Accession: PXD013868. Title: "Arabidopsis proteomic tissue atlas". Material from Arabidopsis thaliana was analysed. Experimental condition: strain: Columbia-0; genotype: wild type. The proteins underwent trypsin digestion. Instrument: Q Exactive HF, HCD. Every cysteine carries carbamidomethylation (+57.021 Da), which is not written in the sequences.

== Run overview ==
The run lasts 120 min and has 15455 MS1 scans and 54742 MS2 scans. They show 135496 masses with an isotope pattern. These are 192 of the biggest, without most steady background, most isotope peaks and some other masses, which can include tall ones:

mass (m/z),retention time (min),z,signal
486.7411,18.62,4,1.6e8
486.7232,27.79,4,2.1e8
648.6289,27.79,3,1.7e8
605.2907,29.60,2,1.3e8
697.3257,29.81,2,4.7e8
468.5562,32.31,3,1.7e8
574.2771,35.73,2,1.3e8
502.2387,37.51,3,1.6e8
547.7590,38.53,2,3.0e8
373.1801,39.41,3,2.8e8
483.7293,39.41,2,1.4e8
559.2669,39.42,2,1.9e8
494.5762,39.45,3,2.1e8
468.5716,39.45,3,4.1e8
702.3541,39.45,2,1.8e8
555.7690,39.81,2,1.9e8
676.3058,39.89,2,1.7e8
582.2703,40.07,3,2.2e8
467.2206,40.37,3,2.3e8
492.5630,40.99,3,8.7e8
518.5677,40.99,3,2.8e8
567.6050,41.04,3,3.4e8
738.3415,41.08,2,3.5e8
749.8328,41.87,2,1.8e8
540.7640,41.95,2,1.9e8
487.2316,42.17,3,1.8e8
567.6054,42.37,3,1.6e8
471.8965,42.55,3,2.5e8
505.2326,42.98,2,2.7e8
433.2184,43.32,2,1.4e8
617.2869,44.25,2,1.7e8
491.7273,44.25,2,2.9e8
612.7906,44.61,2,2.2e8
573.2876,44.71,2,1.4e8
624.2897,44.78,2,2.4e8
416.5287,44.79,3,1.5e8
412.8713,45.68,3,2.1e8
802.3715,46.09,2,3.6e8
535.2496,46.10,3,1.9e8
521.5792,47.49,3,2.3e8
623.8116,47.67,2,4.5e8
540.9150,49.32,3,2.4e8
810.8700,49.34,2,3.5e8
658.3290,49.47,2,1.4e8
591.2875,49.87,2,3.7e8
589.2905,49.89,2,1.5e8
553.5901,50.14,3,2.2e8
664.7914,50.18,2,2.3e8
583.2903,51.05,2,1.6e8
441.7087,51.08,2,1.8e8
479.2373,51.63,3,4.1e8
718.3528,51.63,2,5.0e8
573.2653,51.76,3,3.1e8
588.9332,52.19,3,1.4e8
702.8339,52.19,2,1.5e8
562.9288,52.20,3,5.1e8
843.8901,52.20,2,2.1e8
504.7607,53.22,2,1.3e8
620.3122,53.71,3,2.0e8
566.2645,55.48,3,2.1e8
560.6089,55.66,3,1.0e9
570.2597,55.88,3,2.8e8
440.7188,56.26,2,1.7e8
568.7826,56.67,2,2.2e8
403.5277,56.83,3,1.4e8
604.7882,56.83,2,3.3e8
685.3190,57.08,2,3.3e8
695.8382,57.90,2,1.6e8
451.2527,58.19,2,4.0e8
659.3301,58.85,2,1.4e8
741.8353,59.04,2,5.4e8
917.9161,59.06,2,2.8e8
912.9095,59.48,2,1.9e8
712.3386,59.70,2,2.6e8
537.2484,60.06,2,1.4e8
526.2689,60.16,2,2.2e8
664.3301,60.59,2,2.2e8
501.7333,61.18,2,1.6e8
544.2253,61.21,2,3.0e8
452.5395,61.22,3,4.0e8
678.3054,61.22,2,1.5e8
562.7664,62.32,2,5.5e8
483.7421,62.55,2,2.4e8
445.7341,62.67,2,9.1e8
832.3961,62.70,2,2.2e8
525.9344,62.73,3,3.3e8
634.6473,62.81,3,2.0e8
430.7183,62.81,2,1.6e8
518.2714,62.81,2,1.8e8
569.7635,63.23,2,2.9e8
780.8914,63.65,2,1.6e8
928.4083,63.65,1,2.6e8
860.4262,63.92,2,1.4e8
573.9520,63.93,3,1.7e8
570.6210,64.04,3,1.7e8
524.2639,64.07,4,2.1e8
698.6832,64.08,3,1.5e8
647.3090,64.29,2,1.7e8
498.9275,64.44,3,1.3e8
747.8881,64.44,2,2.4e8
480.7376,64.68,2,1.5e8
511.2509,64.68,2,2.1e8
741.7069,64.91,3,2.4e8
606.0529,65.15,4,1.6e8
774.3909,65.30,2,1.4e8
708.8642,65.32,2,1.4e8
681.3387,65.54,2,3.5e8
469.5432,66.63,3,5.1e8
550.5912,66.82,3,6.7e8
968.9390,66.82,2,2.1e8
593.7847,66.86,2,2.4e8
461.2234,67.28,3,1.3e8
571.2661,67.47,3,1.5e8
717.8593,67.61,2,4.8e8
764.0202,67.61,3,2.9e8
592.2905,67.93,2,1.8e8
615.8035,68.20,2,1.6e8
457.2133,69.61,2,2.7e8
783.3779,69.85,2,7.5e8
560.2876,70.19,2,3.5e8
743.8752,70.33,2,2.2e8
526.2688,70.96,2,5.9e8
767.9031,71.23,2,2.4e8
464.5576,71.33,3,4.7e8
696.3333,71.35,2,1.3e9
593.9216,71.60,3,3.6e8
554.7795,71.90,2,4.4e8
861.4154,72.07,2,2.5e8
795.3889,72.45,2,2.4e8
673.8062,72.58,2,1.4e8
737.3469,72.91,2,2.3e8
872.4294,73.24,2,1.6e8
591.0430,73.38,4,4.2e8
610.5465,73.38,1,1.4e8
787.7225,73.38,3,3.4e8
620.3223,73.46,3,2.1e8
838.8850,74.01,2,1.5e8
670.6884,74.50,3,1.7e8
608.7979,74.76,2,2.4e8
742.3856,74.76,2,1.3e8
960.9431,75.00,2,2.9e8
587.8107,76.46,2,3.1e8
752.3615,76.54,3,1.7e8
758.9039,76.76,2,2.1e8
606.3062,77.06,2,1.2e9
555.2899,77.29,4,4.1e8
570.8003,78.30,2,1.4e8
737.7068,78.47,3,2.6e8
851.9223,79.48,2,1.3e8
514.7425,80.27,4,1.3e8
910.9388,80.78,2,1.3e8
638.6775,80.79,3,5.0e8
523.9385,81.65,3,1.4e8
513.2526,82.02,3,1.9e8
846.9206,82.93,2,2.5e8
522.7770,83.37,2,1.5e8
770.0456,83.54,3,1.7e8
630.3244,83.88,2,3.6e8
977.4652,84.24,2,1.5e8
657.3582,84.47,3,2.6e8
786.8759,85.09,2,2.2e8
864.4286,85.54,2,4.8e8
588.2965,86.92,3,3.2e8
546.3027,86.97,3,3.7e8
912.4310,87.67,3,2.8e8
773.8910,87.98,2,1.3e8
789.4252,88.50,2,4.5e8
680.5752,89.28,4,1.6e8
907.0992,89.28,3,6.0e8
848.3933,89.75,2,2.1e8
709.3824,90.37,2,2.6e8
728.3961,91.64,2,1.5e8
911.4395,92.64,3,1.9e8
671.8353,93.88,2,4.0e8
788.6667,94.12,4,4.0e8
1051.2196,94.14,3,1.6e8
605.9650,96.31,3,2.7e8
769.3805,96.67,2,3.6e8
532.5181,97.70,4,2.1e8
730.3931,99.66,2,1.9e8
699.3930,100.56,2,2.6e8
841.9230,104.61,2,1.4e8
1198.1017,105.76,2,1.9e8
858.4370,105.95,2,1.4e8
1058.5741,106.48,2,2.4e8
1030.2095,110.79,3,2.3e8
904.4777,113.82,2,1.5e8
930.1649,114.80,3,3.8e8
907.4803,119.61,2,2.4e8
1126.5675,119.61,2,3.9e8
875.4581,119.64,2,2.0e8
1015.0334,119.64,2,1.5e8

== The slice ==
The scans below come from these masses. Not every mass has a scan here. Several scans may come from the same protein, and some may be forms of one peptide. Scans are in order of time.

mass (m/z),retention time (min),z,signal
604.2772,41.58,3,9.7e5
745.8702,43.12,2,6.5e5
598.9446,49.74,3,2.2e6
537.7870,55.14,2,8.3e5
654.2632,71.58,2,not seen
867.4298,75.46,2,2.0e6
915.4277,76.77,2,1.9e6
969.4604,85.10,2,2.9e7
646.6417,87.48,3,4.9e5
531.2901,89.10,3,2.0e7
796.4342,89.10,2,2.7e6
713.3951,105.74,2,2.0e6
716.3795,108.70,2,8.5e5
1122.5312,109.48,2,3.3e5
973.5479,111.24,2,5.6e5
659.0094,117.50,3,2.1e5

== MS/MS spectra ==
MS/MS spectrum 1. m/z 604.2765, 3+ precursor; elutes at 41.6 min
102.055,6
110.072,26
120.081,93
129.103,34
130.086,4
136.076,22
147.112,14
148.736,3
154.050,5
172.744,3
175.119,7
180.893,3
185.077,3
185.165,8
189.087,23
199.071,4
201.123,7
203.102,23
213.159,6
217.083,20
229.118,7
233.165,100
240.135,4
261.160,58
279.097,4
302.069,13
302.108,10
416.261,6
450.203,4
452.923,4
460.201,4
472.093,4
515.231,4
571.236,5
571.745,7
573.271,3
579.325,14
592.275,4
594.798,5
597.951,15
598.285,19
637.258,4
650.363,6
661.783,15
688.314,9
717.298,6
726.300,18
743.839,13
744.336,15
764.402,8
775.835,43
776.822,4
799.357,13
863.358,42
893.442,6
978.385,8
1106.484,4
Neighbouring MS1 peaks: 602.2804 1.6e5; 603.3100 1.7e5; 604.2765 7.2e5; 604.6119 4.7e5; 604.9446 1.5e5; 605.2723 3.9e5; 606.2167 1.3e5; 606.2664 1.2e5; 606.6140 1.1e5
Best candidate: FLVESEKDPENM[Oxidation]NDK, secure, 99%
Protein: At2g45510 (CYP704A2, O64631)
Identified fragments: {"y1": 147.112, "y5": 637.258, "y7": 863.358, "y8": 978.385, "y9": 1106.484, "y11++": 661.783, "y12++": 726.300, "y13++": 775.835, "b2": 261.160, "y1-H2O": 129.103, "y1-NH3": 130.086, "y7-CH4SO": 799.357, "y12-H2O++": 717.298, "y13-CH4SO++": 743.839, "a2": 233.165, "p-H2O+++": 598.285, "int. LV-CO": 185.165, "int. ES-CO": 189.087, "int. ES-H2O": 199.071, "int. VE-CO": 201.123, "int. LV": 213.159, "int. ES": 217.083, "int. VE": 229.118, "imm E": 102.055, "imm F": 120.081, "y13-CH4SO++ 13C": 744.336}

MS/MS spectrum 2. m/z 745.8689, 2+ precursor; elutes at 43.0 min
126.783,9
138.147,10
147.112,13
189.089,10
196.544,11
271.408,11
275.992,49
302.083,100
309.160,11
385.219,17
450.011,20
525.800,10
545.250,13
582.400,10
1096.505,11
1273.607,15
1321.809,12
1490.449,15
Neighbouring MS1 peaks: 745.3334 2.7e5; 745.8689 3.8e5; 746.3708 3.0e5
Best candidate: no peptide assigned

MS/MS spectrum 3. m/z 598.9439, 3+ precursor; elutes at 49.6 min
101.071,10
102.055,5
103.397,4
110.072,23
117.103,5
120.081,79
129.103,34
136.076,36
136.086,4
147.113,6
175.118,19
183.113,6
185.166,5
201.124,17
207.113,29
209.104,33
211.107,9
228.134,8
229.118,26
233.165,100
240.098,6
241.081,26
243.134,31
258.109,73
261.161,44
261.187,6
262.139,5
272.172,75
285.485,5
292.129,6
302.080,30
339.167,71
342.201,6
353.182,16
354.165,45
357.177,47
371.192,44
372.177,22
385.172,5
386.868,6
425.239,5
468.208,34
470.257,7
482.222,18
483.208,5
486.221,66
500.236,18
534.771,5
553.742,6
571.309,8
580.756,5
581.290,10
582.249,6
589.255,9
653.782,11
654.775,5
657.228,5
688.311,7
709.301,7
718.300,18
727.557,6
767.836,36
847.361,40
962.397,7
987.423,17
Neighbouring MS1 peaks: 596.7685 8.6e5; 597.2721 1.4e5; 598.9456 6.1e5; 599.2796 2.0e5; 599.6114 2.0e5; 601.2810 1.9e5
Compared with scan 1, the neutral mass is about 16.00 Da lighter. Shared peaks include scan 1's b2 and y1. Moved by the same mass, divided by the ion's charge: that scan's y7 to 847.361, y8 to 962.397, y11++ to 653.782, y12++ to 718.300, y13++ to 767.836.
Best candidate: FLVESEKDPENMNDK, secure, 99%
Protein: At2g45510 (CYP704A2, O64631)
Identified fragments: {"y1": 147.113, "y2": 262.139, "y7": 847.361, "y8": 962.397, "y11++": 653.782, "y12++": 718.300, "y13++": 767.836, "b2": 261.161, "y1-H2O": 129.103, "y12-H2O++": 709.301, "a2": 233.165, "int. LVE": 342.201, "imm E": 102.055, "imm F": 120.081}

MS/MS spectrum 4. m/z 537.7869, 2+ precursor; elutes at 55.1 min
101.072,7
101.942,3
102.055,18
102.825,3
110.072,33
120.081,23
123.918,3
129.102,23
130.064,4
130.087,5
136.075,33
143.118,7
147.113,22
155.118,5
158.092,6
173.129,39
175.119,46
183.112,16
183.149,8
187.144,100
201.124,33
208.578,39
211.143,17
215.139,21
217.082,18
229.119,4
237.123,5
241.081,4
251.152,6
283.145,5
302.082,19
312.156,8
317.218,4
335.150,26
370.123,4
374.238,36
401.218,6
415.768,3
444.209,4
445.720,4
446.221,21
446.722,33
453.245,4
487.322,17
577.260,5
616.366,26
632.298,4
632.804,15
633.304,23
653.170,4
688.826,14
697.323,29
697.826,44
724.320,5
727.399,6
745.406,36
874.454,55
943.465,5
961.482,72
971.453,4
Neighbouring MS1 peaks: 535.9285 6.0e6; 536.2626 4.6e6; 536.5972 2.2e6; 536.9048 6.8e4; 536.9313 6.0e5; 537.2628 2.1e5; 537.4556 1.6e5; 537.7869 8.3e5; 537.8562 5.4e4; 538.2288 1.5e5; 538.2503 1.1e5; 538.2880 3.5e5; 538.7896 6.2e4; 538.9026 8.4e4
Best candidate: LSEEEIGGLK, secure, 99%
Protein: Calcium-dependent protein kinase 4 (CPK4, Q38869) (or a close relative)
Identified fragments: {"y1": 147.113, "y3": 317.218, "y4": 374.238, "y5": 487.322, "y6": 616.366, "y7": 745.406, "y8": 874.454, "y9": 961.482, "b2": 201.124, "y1-H2O": 129.102, "y1-NH3": 130.087, "y7-H2O": 727.399, "y9-H2O": 943.465, "b2-H2O": 183.112, "b3-H2O": 312.156, "a2": 173.129, "imm E": 102.055}

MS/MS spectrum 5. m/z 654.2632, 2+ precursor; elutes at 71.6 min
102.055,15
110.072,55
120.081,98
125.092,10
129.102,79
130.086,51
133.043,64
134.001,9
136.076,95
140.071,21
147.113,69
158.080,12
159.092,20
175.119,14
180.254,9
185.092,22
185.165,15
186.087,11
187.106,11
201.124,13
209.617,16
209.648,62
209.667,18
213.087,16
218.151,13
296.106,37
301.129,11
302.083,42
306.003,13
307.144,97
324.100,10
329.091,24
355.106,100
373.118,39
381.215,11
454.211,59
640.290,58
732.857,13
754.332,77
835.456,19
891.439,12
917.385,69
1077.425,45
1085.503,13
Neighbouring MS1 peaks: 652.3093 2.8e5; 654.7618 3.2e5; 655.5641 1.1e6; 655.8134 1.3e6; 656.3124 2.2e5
Best candidate: ETCYNWFCK, secure, 99%
Protein: Uncharacterized protein (AXX17_At1g44920, A0A178WHT2)
Identified fragments: {"y1": 147.113, "y2": 307.144, "y3": 454.211, "y4": 640.290, "y5": 754.332, "y7": 1077.425, "y1-H2O": 129.102, "y1-NH3": 130.086, "b2-H2O": 213.087, "b3-H2O": 373.118, "a1": 102.055, "int. CY-CO": 296.106, "int. NW": 301.129, "int. CY": 324.100, "imm F": 120.081, "imm C(cam)": 133.043, "imm Y": 136.076, "imm W": 159.092}

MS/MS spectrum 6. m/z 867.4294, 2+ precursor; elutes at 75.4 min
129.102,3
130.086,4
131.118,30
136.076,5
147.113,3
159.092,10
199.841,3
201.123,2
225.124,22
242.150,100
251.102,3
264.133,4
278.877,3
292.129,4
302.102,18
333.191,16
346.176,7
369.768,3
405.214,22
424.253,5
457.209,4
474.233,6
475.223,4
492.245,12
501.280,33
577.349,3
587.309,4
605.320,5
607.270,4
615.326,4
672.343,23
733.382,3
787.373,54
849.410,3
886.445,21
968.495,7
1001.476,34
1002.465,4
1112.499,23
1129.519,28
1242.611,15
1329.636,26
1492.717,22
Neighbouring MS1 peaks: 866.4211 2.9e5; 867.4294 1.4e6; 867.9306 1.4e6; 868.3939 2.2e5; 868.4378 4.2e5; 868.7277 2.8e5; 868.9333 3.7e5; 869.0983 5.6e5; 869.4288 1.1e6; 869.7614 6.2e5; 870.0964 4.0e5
Best candidate: LQYSLQDVN[Deamidated]GNPAWK, secure, 99%
Protein: Pyridoxine/pyridoxamine 5'-phosphate oxidase 1, chloroplastic (PPOX1, Q9LTX3)
Identified fragments: {"y1": 147.113, "y2": 333.191, "y4": 501.280, "y5": 615.326, "y6": 672.343, "y7": 787.373, "y8": 886.445, "y9": 1001.476, "y10": 1129.519, "y11": 1242.611, "y12": 1329.636, "y13": 1492.717, "b2": 242.150, "b3": 405.214, "b4": 492.245, "b5": 605.320, "b6": 733.382, "y1-H2O": 129.102, "y1-NH3": 130.086, "y10-NH3": 1112.499, "b2-NH3": 225.124, "b4-H2O": 474.233, "b4-NH3": 475.223, "b5-H2O": 587.309, "int. SL": 201.123, "int. YS": 251.102, "int. QY-CO": 264.133, "int. QY": 292.129, "imm Y": 136.076, "imm W": 159.092}

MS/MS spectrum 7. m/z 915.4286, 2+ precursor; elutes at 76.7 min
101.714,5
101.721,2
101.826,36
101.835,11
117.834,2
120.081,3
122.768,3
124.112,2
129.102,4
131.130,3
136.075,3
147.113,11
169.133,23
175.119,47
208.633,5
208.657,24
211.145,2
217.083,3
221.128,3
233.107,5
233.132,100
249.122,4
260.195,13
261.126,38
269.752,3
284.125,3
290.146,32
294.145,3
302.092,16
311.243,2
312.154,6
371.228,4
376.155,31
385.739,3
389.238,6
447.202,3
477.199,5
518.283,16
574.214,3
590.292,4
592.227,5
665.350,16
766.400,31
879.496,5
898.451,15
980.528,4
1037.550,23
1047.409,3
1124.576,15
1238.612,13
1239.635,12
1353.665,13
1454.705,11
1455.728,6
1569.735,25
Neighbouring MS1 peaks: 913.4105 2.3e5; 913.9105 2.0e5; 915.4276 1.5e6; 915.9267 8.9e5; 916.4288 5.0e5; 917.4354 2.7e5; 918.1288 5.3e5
Best candidate: M[Oxidation]IDTDNSGTITFEELK, secure, 99%
Protein: Calcium-dependent protein kinase 4 (CPK4, Q38869) (or a close relative)
Identified fragments: {"y1": 147.113, "y2": 260.195, "y3": 389.238, "y4": 518.283, "y5": 665.350, "y6": 766.400, "y7": 879.496, "y8": 980.528, "y9": 1037.550, "y10": 1124.576, "y11": 1238.612, "y12": 1353.665, "y13": 1454.705, "y14": 1569.735, "b2": 261.126, "b3": 376.155, "b4": 477.199, "b5": 592.227, "y1-H2O": 129.102, "y3-H2O": 371.228, "b3-CH4SO": 312.154, "b5-H2O": 574.214, "b10-NH3": 1047.409, "a2": 233.132, "int. DT": 217.083, "int. TF-CO": 221.128, "int. TF": 249.122, "imm F": 120.081}

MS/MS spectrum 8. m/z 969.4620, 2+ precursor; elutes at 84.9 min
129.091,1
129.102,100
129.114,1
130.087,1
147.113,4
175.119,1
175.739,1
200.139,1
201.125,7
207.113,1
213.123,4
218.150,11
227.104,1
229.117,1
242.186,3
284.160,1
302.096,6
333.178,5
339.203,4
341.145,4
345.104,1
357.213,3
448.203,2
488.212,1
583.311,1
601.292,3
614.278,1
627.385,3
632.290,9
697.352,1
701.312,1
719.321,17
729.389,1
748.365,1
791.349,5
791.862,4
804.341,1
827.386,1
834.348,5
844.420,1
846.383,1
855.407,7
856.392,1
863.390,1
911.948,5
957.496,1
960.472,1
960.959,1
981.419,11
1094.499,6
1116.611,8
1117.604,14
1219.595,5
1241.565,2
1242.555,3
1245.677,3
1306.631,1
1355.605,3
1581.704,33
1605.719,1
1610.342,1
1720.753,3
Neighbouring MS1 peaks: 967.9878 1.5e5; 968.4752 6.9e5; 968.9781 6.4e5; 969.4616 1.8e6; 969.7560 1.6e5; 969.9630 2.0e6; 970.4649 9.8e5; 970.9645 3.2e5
Best candidate: DLKPENFLFDSPSDDAK, secure, 99%
Protein: Calcium-dependent protein kinase 4 (CPK4, Q38869)
Identified fragments: {"y1": 147.113, "y2": 218.150, "y3": 333.178, "y4": 448.203, "y6": 632.290, "y7": 719.321, "y8": 834.348, "y9": 981.419, "y10": 1094.499, "y11": 1241.565, "y12": 1355.605, "y14": 1581.704, "y14++": 791.349, "y15++": 855.407, "y16++": 911.948, "b2": 229.117, "b3": 357.213, "b5": 583.311, "b6": 697.352, "b7": 844.420, "b8": 957.496, "b10": 1219.595, "b11": 1306.631, "b15": 1720.753, "y1-H2O": 129.102, "y1-NH3": 130.087, "y2-H2O": 200.139, "y6-H2O": 614.278, "y7-H2O": 701.312, "b3-H2O": 339.203, "b7-NH3": 827.386, "b10-H2O++": 601.292, "a2": 201.125, "p-NH3++": 960.959, "int. PE": 227.104, "int. LK": 242.186, "int. DDA": 302.096, "int. PEN": 341.145, "int. PENF": 488.212, "int. PENFLF": 748.365}

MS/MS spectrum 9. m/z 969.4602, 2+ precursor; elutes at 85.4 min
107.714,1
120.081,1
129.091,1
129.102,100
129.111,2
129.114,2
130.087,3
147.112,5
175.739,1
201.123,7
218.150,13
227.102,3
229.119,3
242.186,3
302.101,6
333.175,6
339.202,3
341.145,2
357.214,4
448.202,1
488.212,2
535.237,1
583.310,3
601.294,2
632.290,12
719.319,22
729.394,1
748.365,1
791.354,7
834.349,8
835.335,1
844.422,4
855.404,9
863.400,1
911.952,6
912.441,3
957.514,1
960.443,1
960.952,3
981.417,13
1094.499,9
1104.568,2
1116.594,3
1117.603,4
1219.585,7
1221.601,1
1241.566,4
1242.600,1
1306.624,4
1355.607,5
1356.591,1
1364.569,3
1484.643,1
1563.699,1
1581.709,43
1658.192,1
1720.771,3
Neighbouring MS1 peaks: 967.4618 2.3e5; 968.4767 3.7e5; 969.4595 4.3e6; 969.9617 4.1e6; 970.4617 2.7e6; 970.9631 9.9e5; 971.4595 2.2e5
The same precursor as scan 8. Recurring here: scan 8's y9, y10, y11, y12, y14, y14++, y15++ and y16++.
Best candidate: DLKPENFLFDSPSDDAK, secure, 99%
Protein: Calcium-dependent protein kinase 4 (CPK4, Q38869)
Identified fragments: {"y1": 147.112, "y2": 218.150, "y3": 333.175, "y4": 448.202, "y5": 535.237, "y6": 632.290, "y7": 719.319, "y8": 834.349, "y9": 981.417, "y10": 1094.499, "y11": 1241.566, "y12": 1355.607, "y13": 1484.643, "y14": 1581.709, "y14++": 791.354, "y15++": 855.404, "y16++": 911.952, "b2": 229.119, "b3": 357.214, "b5": 583.310, "b7": 844.422, "b8": 957.514, "b9": 1104.568, "b10": 1219.585, "b11": 1306.624, "b15": 1720.771, "y1-H2O": 129.102, "y1-NH3": 130.087, "y14-H2O": 1563.699, "b3-H2O": 339.202, "b10-H2O++": 601.294, "a2": 201.123, "p-H2O++": 960.443, "p-NH3++": 960.952, "int. PE": 227.102, "int. LK": 242.186, "int. DDA": 302.101, "int. PEN": 341.145, "int. PENF": 488.212, "int. PENFLF": 748.365, "imm F": 120.081}

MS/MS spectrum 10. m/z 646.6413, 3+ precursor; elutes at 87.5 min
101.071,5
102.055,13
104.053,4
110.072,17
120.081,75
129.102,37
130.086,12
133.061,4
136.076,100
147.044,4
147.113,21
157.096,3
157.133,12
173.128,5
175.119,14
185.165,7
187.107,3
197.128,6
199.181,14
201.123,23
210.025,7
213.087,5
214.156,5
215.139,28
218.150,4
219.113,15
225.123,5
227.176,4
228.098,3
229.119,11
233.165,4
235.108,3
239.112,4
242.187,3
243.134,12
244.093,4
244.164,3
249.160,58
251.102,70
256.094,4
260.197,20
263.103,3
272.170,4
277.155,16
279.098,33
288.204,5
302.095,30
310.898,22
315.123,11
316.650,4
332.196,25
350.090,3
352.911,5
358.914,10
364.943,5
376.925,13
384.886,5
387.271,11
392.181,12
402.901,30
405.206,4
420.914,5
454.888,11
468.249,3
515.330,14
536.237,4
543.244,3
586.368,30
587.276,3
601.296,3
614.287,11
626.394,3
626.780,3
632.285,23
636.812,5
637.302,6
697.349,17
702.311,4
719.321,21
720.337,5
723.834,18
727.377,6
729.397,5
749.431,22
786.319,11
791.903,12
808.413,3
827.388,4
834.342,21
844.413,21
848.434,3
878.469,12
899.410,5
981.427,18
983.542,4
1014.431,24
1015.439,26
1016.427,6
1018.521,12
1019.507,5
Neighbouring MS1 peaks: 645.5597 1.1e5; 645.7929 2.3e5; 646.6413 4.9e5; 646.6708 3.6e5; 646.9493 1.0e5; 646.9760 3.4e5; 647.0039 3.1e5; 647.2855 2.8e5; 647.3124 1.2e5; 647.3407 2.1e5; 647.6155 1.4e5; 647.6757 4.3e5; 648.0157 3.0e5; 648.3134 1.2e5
Same neutral mass as scan 9, in a different charge state, but 2 min later. The peaks in common include scan 9's b2, b7, y1, y2, y6, y7, y8 and y9.
Best candidate: DLKPENFLFDSPSDDAK, secure, 99%
Protein: Calcium-dependent protein kinase 4 (CPK4, Q38869)
Identified fragments: {"y1": 147.113, "y2": 218.150, "y6": 632.285, "y6++": 316.650, "y7": 719.321, "y8": 834.342, "y9": 981.427, "b2": 229.119, "b6": 697.349, "b7": 844.413, "y1-H2O": 129.102, "y1-NH3": 130.086, "y6-H2O": 614.287, "b7-NH3": 827.388, "b10-H2O++": 601.296, "a2": 201.123, "imm E": 102.055, "imm F": 120.081}

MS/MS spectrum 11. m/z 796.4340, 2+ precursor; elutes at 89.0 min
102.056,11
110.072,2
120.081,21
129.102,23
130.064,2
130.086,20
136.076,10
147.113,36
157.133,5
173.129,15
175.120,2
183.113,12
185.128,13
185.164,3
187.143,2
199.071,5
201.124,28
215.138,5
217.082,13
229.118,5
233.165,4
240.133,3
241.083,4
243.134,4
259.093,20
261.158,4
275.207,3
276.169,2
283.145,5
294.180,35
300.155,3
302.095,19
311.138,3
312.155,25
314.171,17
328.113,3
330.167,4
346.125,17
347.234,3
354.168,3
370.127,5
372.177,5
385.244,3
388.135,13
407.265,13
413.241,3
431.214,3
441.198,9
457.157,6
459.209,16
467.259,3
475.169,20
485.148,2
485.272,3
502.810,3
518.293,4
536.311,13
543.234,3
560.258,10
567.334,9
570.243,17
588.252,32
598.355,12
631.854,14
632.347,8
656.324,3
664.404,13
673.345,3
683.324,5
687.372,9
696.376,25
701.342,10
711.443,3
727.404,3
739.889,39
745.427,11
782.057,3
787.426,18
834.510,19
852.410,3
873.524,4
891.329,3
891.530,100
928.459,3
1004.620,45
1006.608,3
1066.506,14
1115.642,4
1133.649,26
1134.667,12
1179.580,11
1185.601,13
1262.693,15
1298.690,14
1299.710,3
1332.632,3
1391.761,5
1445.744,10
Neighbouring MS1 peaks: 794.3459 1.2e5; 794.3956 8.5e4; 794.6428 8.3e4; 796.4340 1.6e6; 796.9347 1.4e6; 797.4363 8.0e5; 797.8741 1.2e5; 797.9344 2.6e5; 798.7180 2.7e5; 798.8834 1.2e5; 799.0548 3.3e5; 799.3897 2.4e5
Against scan 4, this peptide measures about 517.29 Da heavier. Recurring here: that scan's b2 and y1. Moved by the same mass: that scan's y3 to 834.510 (y7 here), y4 to 891.530 (y8 here), y5 to 1004.620 (y9 here), y6 to 1133.649 (y10 here), y7 to 1262.693 (y11 here).
Best candidate: LSEEEIGGLKELFK, secure, 99%
Protein: Calcium-dependent protein kinase 4 (CPK4, Q38869) (or a close relative)
Identified fragments: {"y1": 147.113, "y2": 294.180, "y3": 407.265, "y4": 536.311, "y5": 664.404, "y7": 834.510, "y8": 891.530, "y9": 1004.620, "y9++": 502.810, "y10": 1133.649, "y10++": 567.334, "y11": 1262.693, "y11++": 631.854, "y12": 1391.761, "y12++": 696.376, "y13++": 739.889, "b2": 201.124, "b3": 330.167, "b4": 459.209, "b5": 588.252, "b6": 701.342, "b9": 928.459, "b11": 1185.601, "b12": 1298.690, "b13": 1445.744, "y1-H2O": 129.102, "y1-NH3": 130.086, "y2-H2O": 276.169, "y4-H2O": 518.293, "y8-H2O": 873.524, "y10-H2O": 1115.642, "y12-H2O++": 687.372, "b2-H2O": 183.113, "b3-H2O": 312.155, "b4-H2O": 441.198, "b5-H2O": 570.243, "b6-H2O": 683.324, "a2": 173.129, "a4": 431.214, "a5": 560.258, "a6": 673.345, "p-H2O++": 787.426, "int. SE-H2O": 199.071, "int. EI-CO": 215.138, "int. SE": 217.082, "int. LF-CO": 233.165, "int. EE-H2O": 241.083, "int. EI": 243.134, "int. EE": 259.093, "int. LF": 261.158, "int. EIG": 300.155, "int. SEE-H2O": 328.113, "int. SEE": 346.125, "int. EEI-H2O": 354.168, "int. EEE-H2O": 370.127, "int. EEI": 372.177, "int. EEE": 388.135, "int. SEEE": 475.169, "imm E": 102.056, "imm F": 120.081}

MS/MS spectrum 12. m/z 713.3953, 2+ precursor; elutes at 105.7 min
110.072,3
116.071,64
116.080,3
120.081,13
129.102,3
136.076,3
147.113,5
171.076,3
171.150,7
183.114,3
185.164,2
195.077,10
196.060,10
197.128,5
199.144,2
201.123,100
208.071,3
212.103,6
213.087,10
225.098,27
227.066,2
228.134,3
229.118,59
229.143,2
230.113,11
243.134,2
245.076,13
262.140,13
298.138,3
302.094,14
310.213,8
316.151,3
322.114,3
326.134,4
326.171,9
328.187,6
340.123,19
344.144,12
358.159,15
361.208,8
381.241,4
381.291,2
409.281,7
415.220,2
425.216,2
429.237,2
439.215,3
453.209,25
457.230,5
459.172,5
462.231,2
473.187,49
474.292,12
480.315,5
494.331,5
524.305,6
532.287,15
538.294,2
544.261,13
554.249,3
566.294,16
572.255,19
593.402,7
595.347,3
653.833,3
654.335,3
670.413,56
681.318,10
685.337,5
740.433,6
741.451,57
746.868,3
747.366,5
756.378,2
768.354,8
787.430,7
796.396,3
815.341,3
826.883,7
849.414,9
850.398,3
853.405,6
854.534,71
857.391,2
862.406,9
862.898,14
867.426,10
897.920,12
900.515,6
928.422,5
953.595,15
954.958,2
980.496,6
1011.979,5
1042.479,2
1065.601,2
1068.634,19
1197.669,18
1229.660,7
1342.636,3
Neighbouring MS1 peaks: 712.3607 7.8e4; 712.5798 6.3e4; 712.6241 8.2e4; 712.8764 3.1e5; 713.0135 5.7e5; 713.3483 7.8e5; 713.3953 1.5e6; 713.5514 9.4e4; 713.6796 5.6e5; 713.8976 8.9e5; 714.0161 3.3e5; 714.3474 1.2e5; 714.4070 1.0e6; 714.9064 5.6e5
Best candidate: DIEDVLAPVLVDK, secure, 99%
Protein: Uncharacterized protein (AXX17_At1g44920, A0A178WHT2)
Identified fragments: {"y1": 147.113, "y2": 262.140, "y3": 361.208, "y4": 474.292, "y6": 670.413, "y7": 741.451, "y8": 854.534, "y9": 953.595, "y10": 1068.634, "y11": 1197.669, "b2": 229.118, "b3": 358.159, "b4": 473.187, "b5": 572.255, "b6": 685.337, "b7": 756.378, "y1-H2O": 129.102, "b5-H2O": 554.249, "a2": 201.123, "a5": 544.261, "int. PV": 197.128, "int. ED-H2O": 227.066, "int. IE": 243.134, "int. ED": 245.076, "int. PVL": 310.213, "int. EDV-H2O": 326.134, "int. DVL": 328.187, "int. EDV": 344.144, "int. PVLV": 409.281, "int. IEDV": 457.230, "int. PVLVD": 524.305}
Probable co-eluting peptide: SHDLIDSVIDSVHSM[Oxidation]AALNP (3+, m/z 713.01): y1 116.071, b2 225.098, y2 230.113, b3 340.123, b4 453.209, b5 566.294, b6 681.318, b7 768.354, b8 867.426

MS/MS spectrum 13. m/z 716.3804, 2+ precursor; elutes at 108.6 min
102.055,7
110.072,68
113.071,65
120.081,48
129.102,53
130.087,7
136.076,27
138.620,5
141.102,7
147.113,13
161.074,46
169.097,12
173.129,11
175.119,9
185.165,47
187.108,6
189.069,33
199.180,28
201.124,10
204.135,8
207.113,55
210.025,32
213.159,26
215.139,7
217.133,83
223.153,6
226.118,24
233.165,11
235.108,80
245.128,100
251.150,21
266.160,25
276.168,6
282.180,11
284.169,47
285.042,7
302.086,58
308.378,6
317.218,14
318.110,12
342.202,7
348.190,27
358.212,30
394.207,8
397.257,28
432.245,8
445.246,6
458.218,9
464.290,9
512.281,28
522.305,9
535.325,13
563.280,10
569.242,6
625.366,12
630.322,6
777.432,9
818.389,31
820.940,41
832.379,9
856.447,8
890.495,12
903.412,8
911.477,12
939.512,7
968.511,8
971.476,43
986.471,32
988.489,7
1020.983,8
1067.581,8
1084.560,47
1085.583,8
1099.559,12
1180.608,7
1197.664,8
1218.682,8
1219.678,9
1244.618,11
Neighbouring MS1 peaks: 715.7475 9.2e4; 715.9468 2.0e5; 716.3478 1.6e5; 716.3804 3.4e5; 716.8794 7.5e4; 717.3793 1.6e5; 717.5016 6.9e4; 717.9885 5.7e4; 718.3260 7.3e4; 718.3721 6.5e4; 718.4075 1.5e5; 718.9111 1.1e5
Best candidate: SFILDSAYAFIGK, secure, 99%
Protein: Uncharacterized protein T32M21_80 (T32M21_80, Q9LZ77)
Identified fragments: {"y1": 147.113, "y2": 204.135, "y3": 317.218, "y4": 464.290, "y5": 535.325, "y8": 856.447, "y9": 971.476, "y10": 1084.560, "y11": 1197.664, "b2": 235.108, "b3": 348.190, "y1-H2O": 129.102, "y1-NH3": 130.087, "y2-NH3": 187.108, "y11-NH3": 1180.608, "a2": 207.113, "int. ILD": 342.202, "imm F": 120.081, "imm Y": 136.076}

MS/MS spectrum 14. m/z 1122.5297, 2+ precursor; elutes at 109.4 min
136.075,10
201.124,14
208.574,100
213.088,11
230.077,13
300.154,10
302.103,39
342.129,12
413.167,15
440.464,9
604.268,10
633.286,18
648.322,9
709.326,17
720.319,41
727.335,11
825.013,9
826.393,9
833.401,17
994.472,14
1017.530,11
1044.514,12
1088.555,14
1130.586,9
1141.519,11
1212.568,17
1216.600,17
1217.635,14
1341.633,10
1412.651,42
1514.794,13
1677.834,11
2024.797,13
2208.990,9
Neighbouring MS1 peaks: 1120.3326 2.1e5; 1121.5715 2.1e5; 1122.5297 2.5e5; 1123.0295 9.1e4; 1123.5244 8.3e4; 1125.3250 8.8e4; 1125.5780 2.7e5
Best candidate: NN[Deamidated]LNFNIAEAFGVEDTSSTAK picked at isotope +1, uncertain, 50% or N[Deamidated]NLNFNIAEAFGVEDTSSTAK picked at isotope +1, outside chance, 35%
Protein: Calcium-dependent protein kinase 4 (CPK4, Q38869)
Identified fragments, taking the likeliest candidate: {"y7": 709.326, "y10": 994.472, "y11": 1141.519, "y12": 1212.568, "y13": 1341.633, "y14": 1412.651, "b2": 230.077, "b5": 604.268, "y2-NH3": 201.124}

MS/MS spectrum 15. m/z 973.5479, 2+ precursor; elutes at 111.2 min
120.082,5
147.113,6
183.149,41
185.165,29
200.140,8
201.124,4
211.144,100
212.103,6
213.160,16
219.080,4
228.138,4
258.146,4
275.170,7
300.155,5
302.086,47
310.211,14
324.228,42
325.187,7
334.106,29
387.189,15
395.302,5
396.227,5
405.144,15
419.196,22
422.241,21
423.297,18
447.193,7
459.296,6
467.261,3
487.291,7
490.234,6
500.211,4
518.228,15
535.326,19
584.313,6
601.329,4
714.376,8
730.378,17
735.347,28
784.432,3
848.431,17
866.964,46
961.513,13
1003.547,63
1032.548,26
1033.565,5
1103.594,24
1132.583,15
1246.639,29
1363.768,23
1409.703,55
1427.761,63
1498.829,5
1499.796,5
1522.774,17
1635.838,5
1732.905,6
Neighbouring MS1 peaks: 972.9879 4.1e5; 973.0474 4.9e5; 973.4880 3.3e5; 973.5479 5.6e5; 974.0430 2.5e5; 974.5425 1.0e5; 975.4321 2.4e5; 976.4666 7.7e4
Best candidate: VIPLIYNEPEEILFQK picked at isotope +1, probable, 90%
Protein: Probable gamma-glutamyl hydrolase 3 (GGH3, Q9ZV85)
Identified fragments: {"y1": 147.113, "y2": 275.170, "y3": 422.241, "y4": 535.326, "y8": 1003.547, "y9": 1132.583, "y10": 1246.639, "y11": 1409.703, "y12": 1522.774, "y13": 1635.838, "y14": 1732.905, "y14++": 866.964, "b2": 213.160, "b3": 310.211, "b4": 423.297, "y2-NH3": 258.146, "a2": 185.165, "a4": 395.302, "int. IPL": 324.228, "int. PLIY": 487.291, "int. PLIYNE": 730.378, "imm F": 120.082}

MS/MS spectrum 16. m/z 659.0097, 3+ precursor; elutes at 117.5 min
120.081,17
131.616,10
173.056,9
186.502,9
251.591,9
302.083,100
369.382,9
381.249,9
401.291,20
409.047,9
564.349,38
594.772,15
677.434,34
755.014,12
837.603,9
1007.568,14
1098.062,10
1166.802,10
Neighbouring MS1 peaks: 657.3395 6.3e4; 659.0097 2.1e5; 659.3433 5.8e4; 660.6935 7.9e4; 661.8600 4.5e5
Best candidate: GDSSIDAHALACVLYILR picked at isotope +1, probable, 90%
Protein: Protein SWEETIE (SWEETIE, F4HRS2)
Identified fragments: {"y3": 401.291, "y4": 564.349, "y5": 677.434, "y8": 1007.568, "b2": 173.056}

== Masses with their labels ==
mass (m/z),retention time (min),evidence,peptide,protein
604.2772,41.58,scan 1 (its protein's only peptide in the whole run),FLVESEKDPENM[Oxidation]NDK,CYP704A2 (rests on one peptide)
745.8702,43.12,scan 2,unknown,-
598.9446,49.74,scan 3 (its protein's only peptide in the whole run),FLVESEKDPENMNDK,CYP704A2 (rests on one peptide)
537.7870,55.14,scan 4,LSEEEIGGLK,CPK4 (or a close relative)
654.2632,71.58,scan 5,ETCYNWFCK,Uncharacterized protein (A0A178WHT2)
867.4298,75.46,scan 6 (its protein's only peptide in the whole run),LQYSLQDVN[Deamidated]GNPAWK,PPOX1 (rests on one peptide)
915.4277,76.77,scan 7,M[Oxidation]IDTDNSGTITFEELK,CPK4 (or a close relative)
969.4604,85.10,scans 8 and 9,DLKPENFLFDSPSDDAK,CPK4
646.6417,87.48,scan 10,DLKPENFLFDSPSDDAK,CPK4
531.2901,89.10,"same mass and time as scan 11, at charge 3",LSEEEIGGLKELFK,CPK4 (or a close relative)
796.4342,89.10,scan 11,LSEEEIGGLKELFK,CPK4 (or a close relative)
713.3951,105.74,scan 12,DIEDVLAPVLVDK,Uncharacterized protein (A0A178WHT2)
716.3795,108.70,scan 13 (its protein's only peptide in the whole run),SFILDSAYAFIGK,Uncharacterized protein T32M21_80 (Q9LZ77) (rests on one peptide)
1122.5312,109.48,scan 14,NN[Deamidated]LNFNIAEAFGVEDTSSTAK picked at isotope +1 (uncertain),CPK4
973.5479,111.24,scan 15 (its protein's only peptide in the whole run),VIPLIYNEPEEILFQK picked at isotope +1,GGH3 (rests on one peptide)
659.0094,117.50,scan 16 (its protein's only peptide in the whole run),GDSSIDAHALACVLYILR picked at isotope +1,SWEETIE (rests on one peptide)

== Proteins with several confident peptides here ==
- Scans 4, 7, 8, 9, 10, 11 and 14: 5 peptides of Calcium-dependent protein kinase 4 (CPK4, Q38869). These scans cover residues 149-165, 323-352 and 475-495 of its 501 residues. 3 of the peptides could also come from a close relative.
- Scans 5 and 12: 2 peptides of Uncharacterized protein (AXX17_At1g44920, A0A178WHT2). These scans cover residues 290-298 and 374-386 of its 954 residues.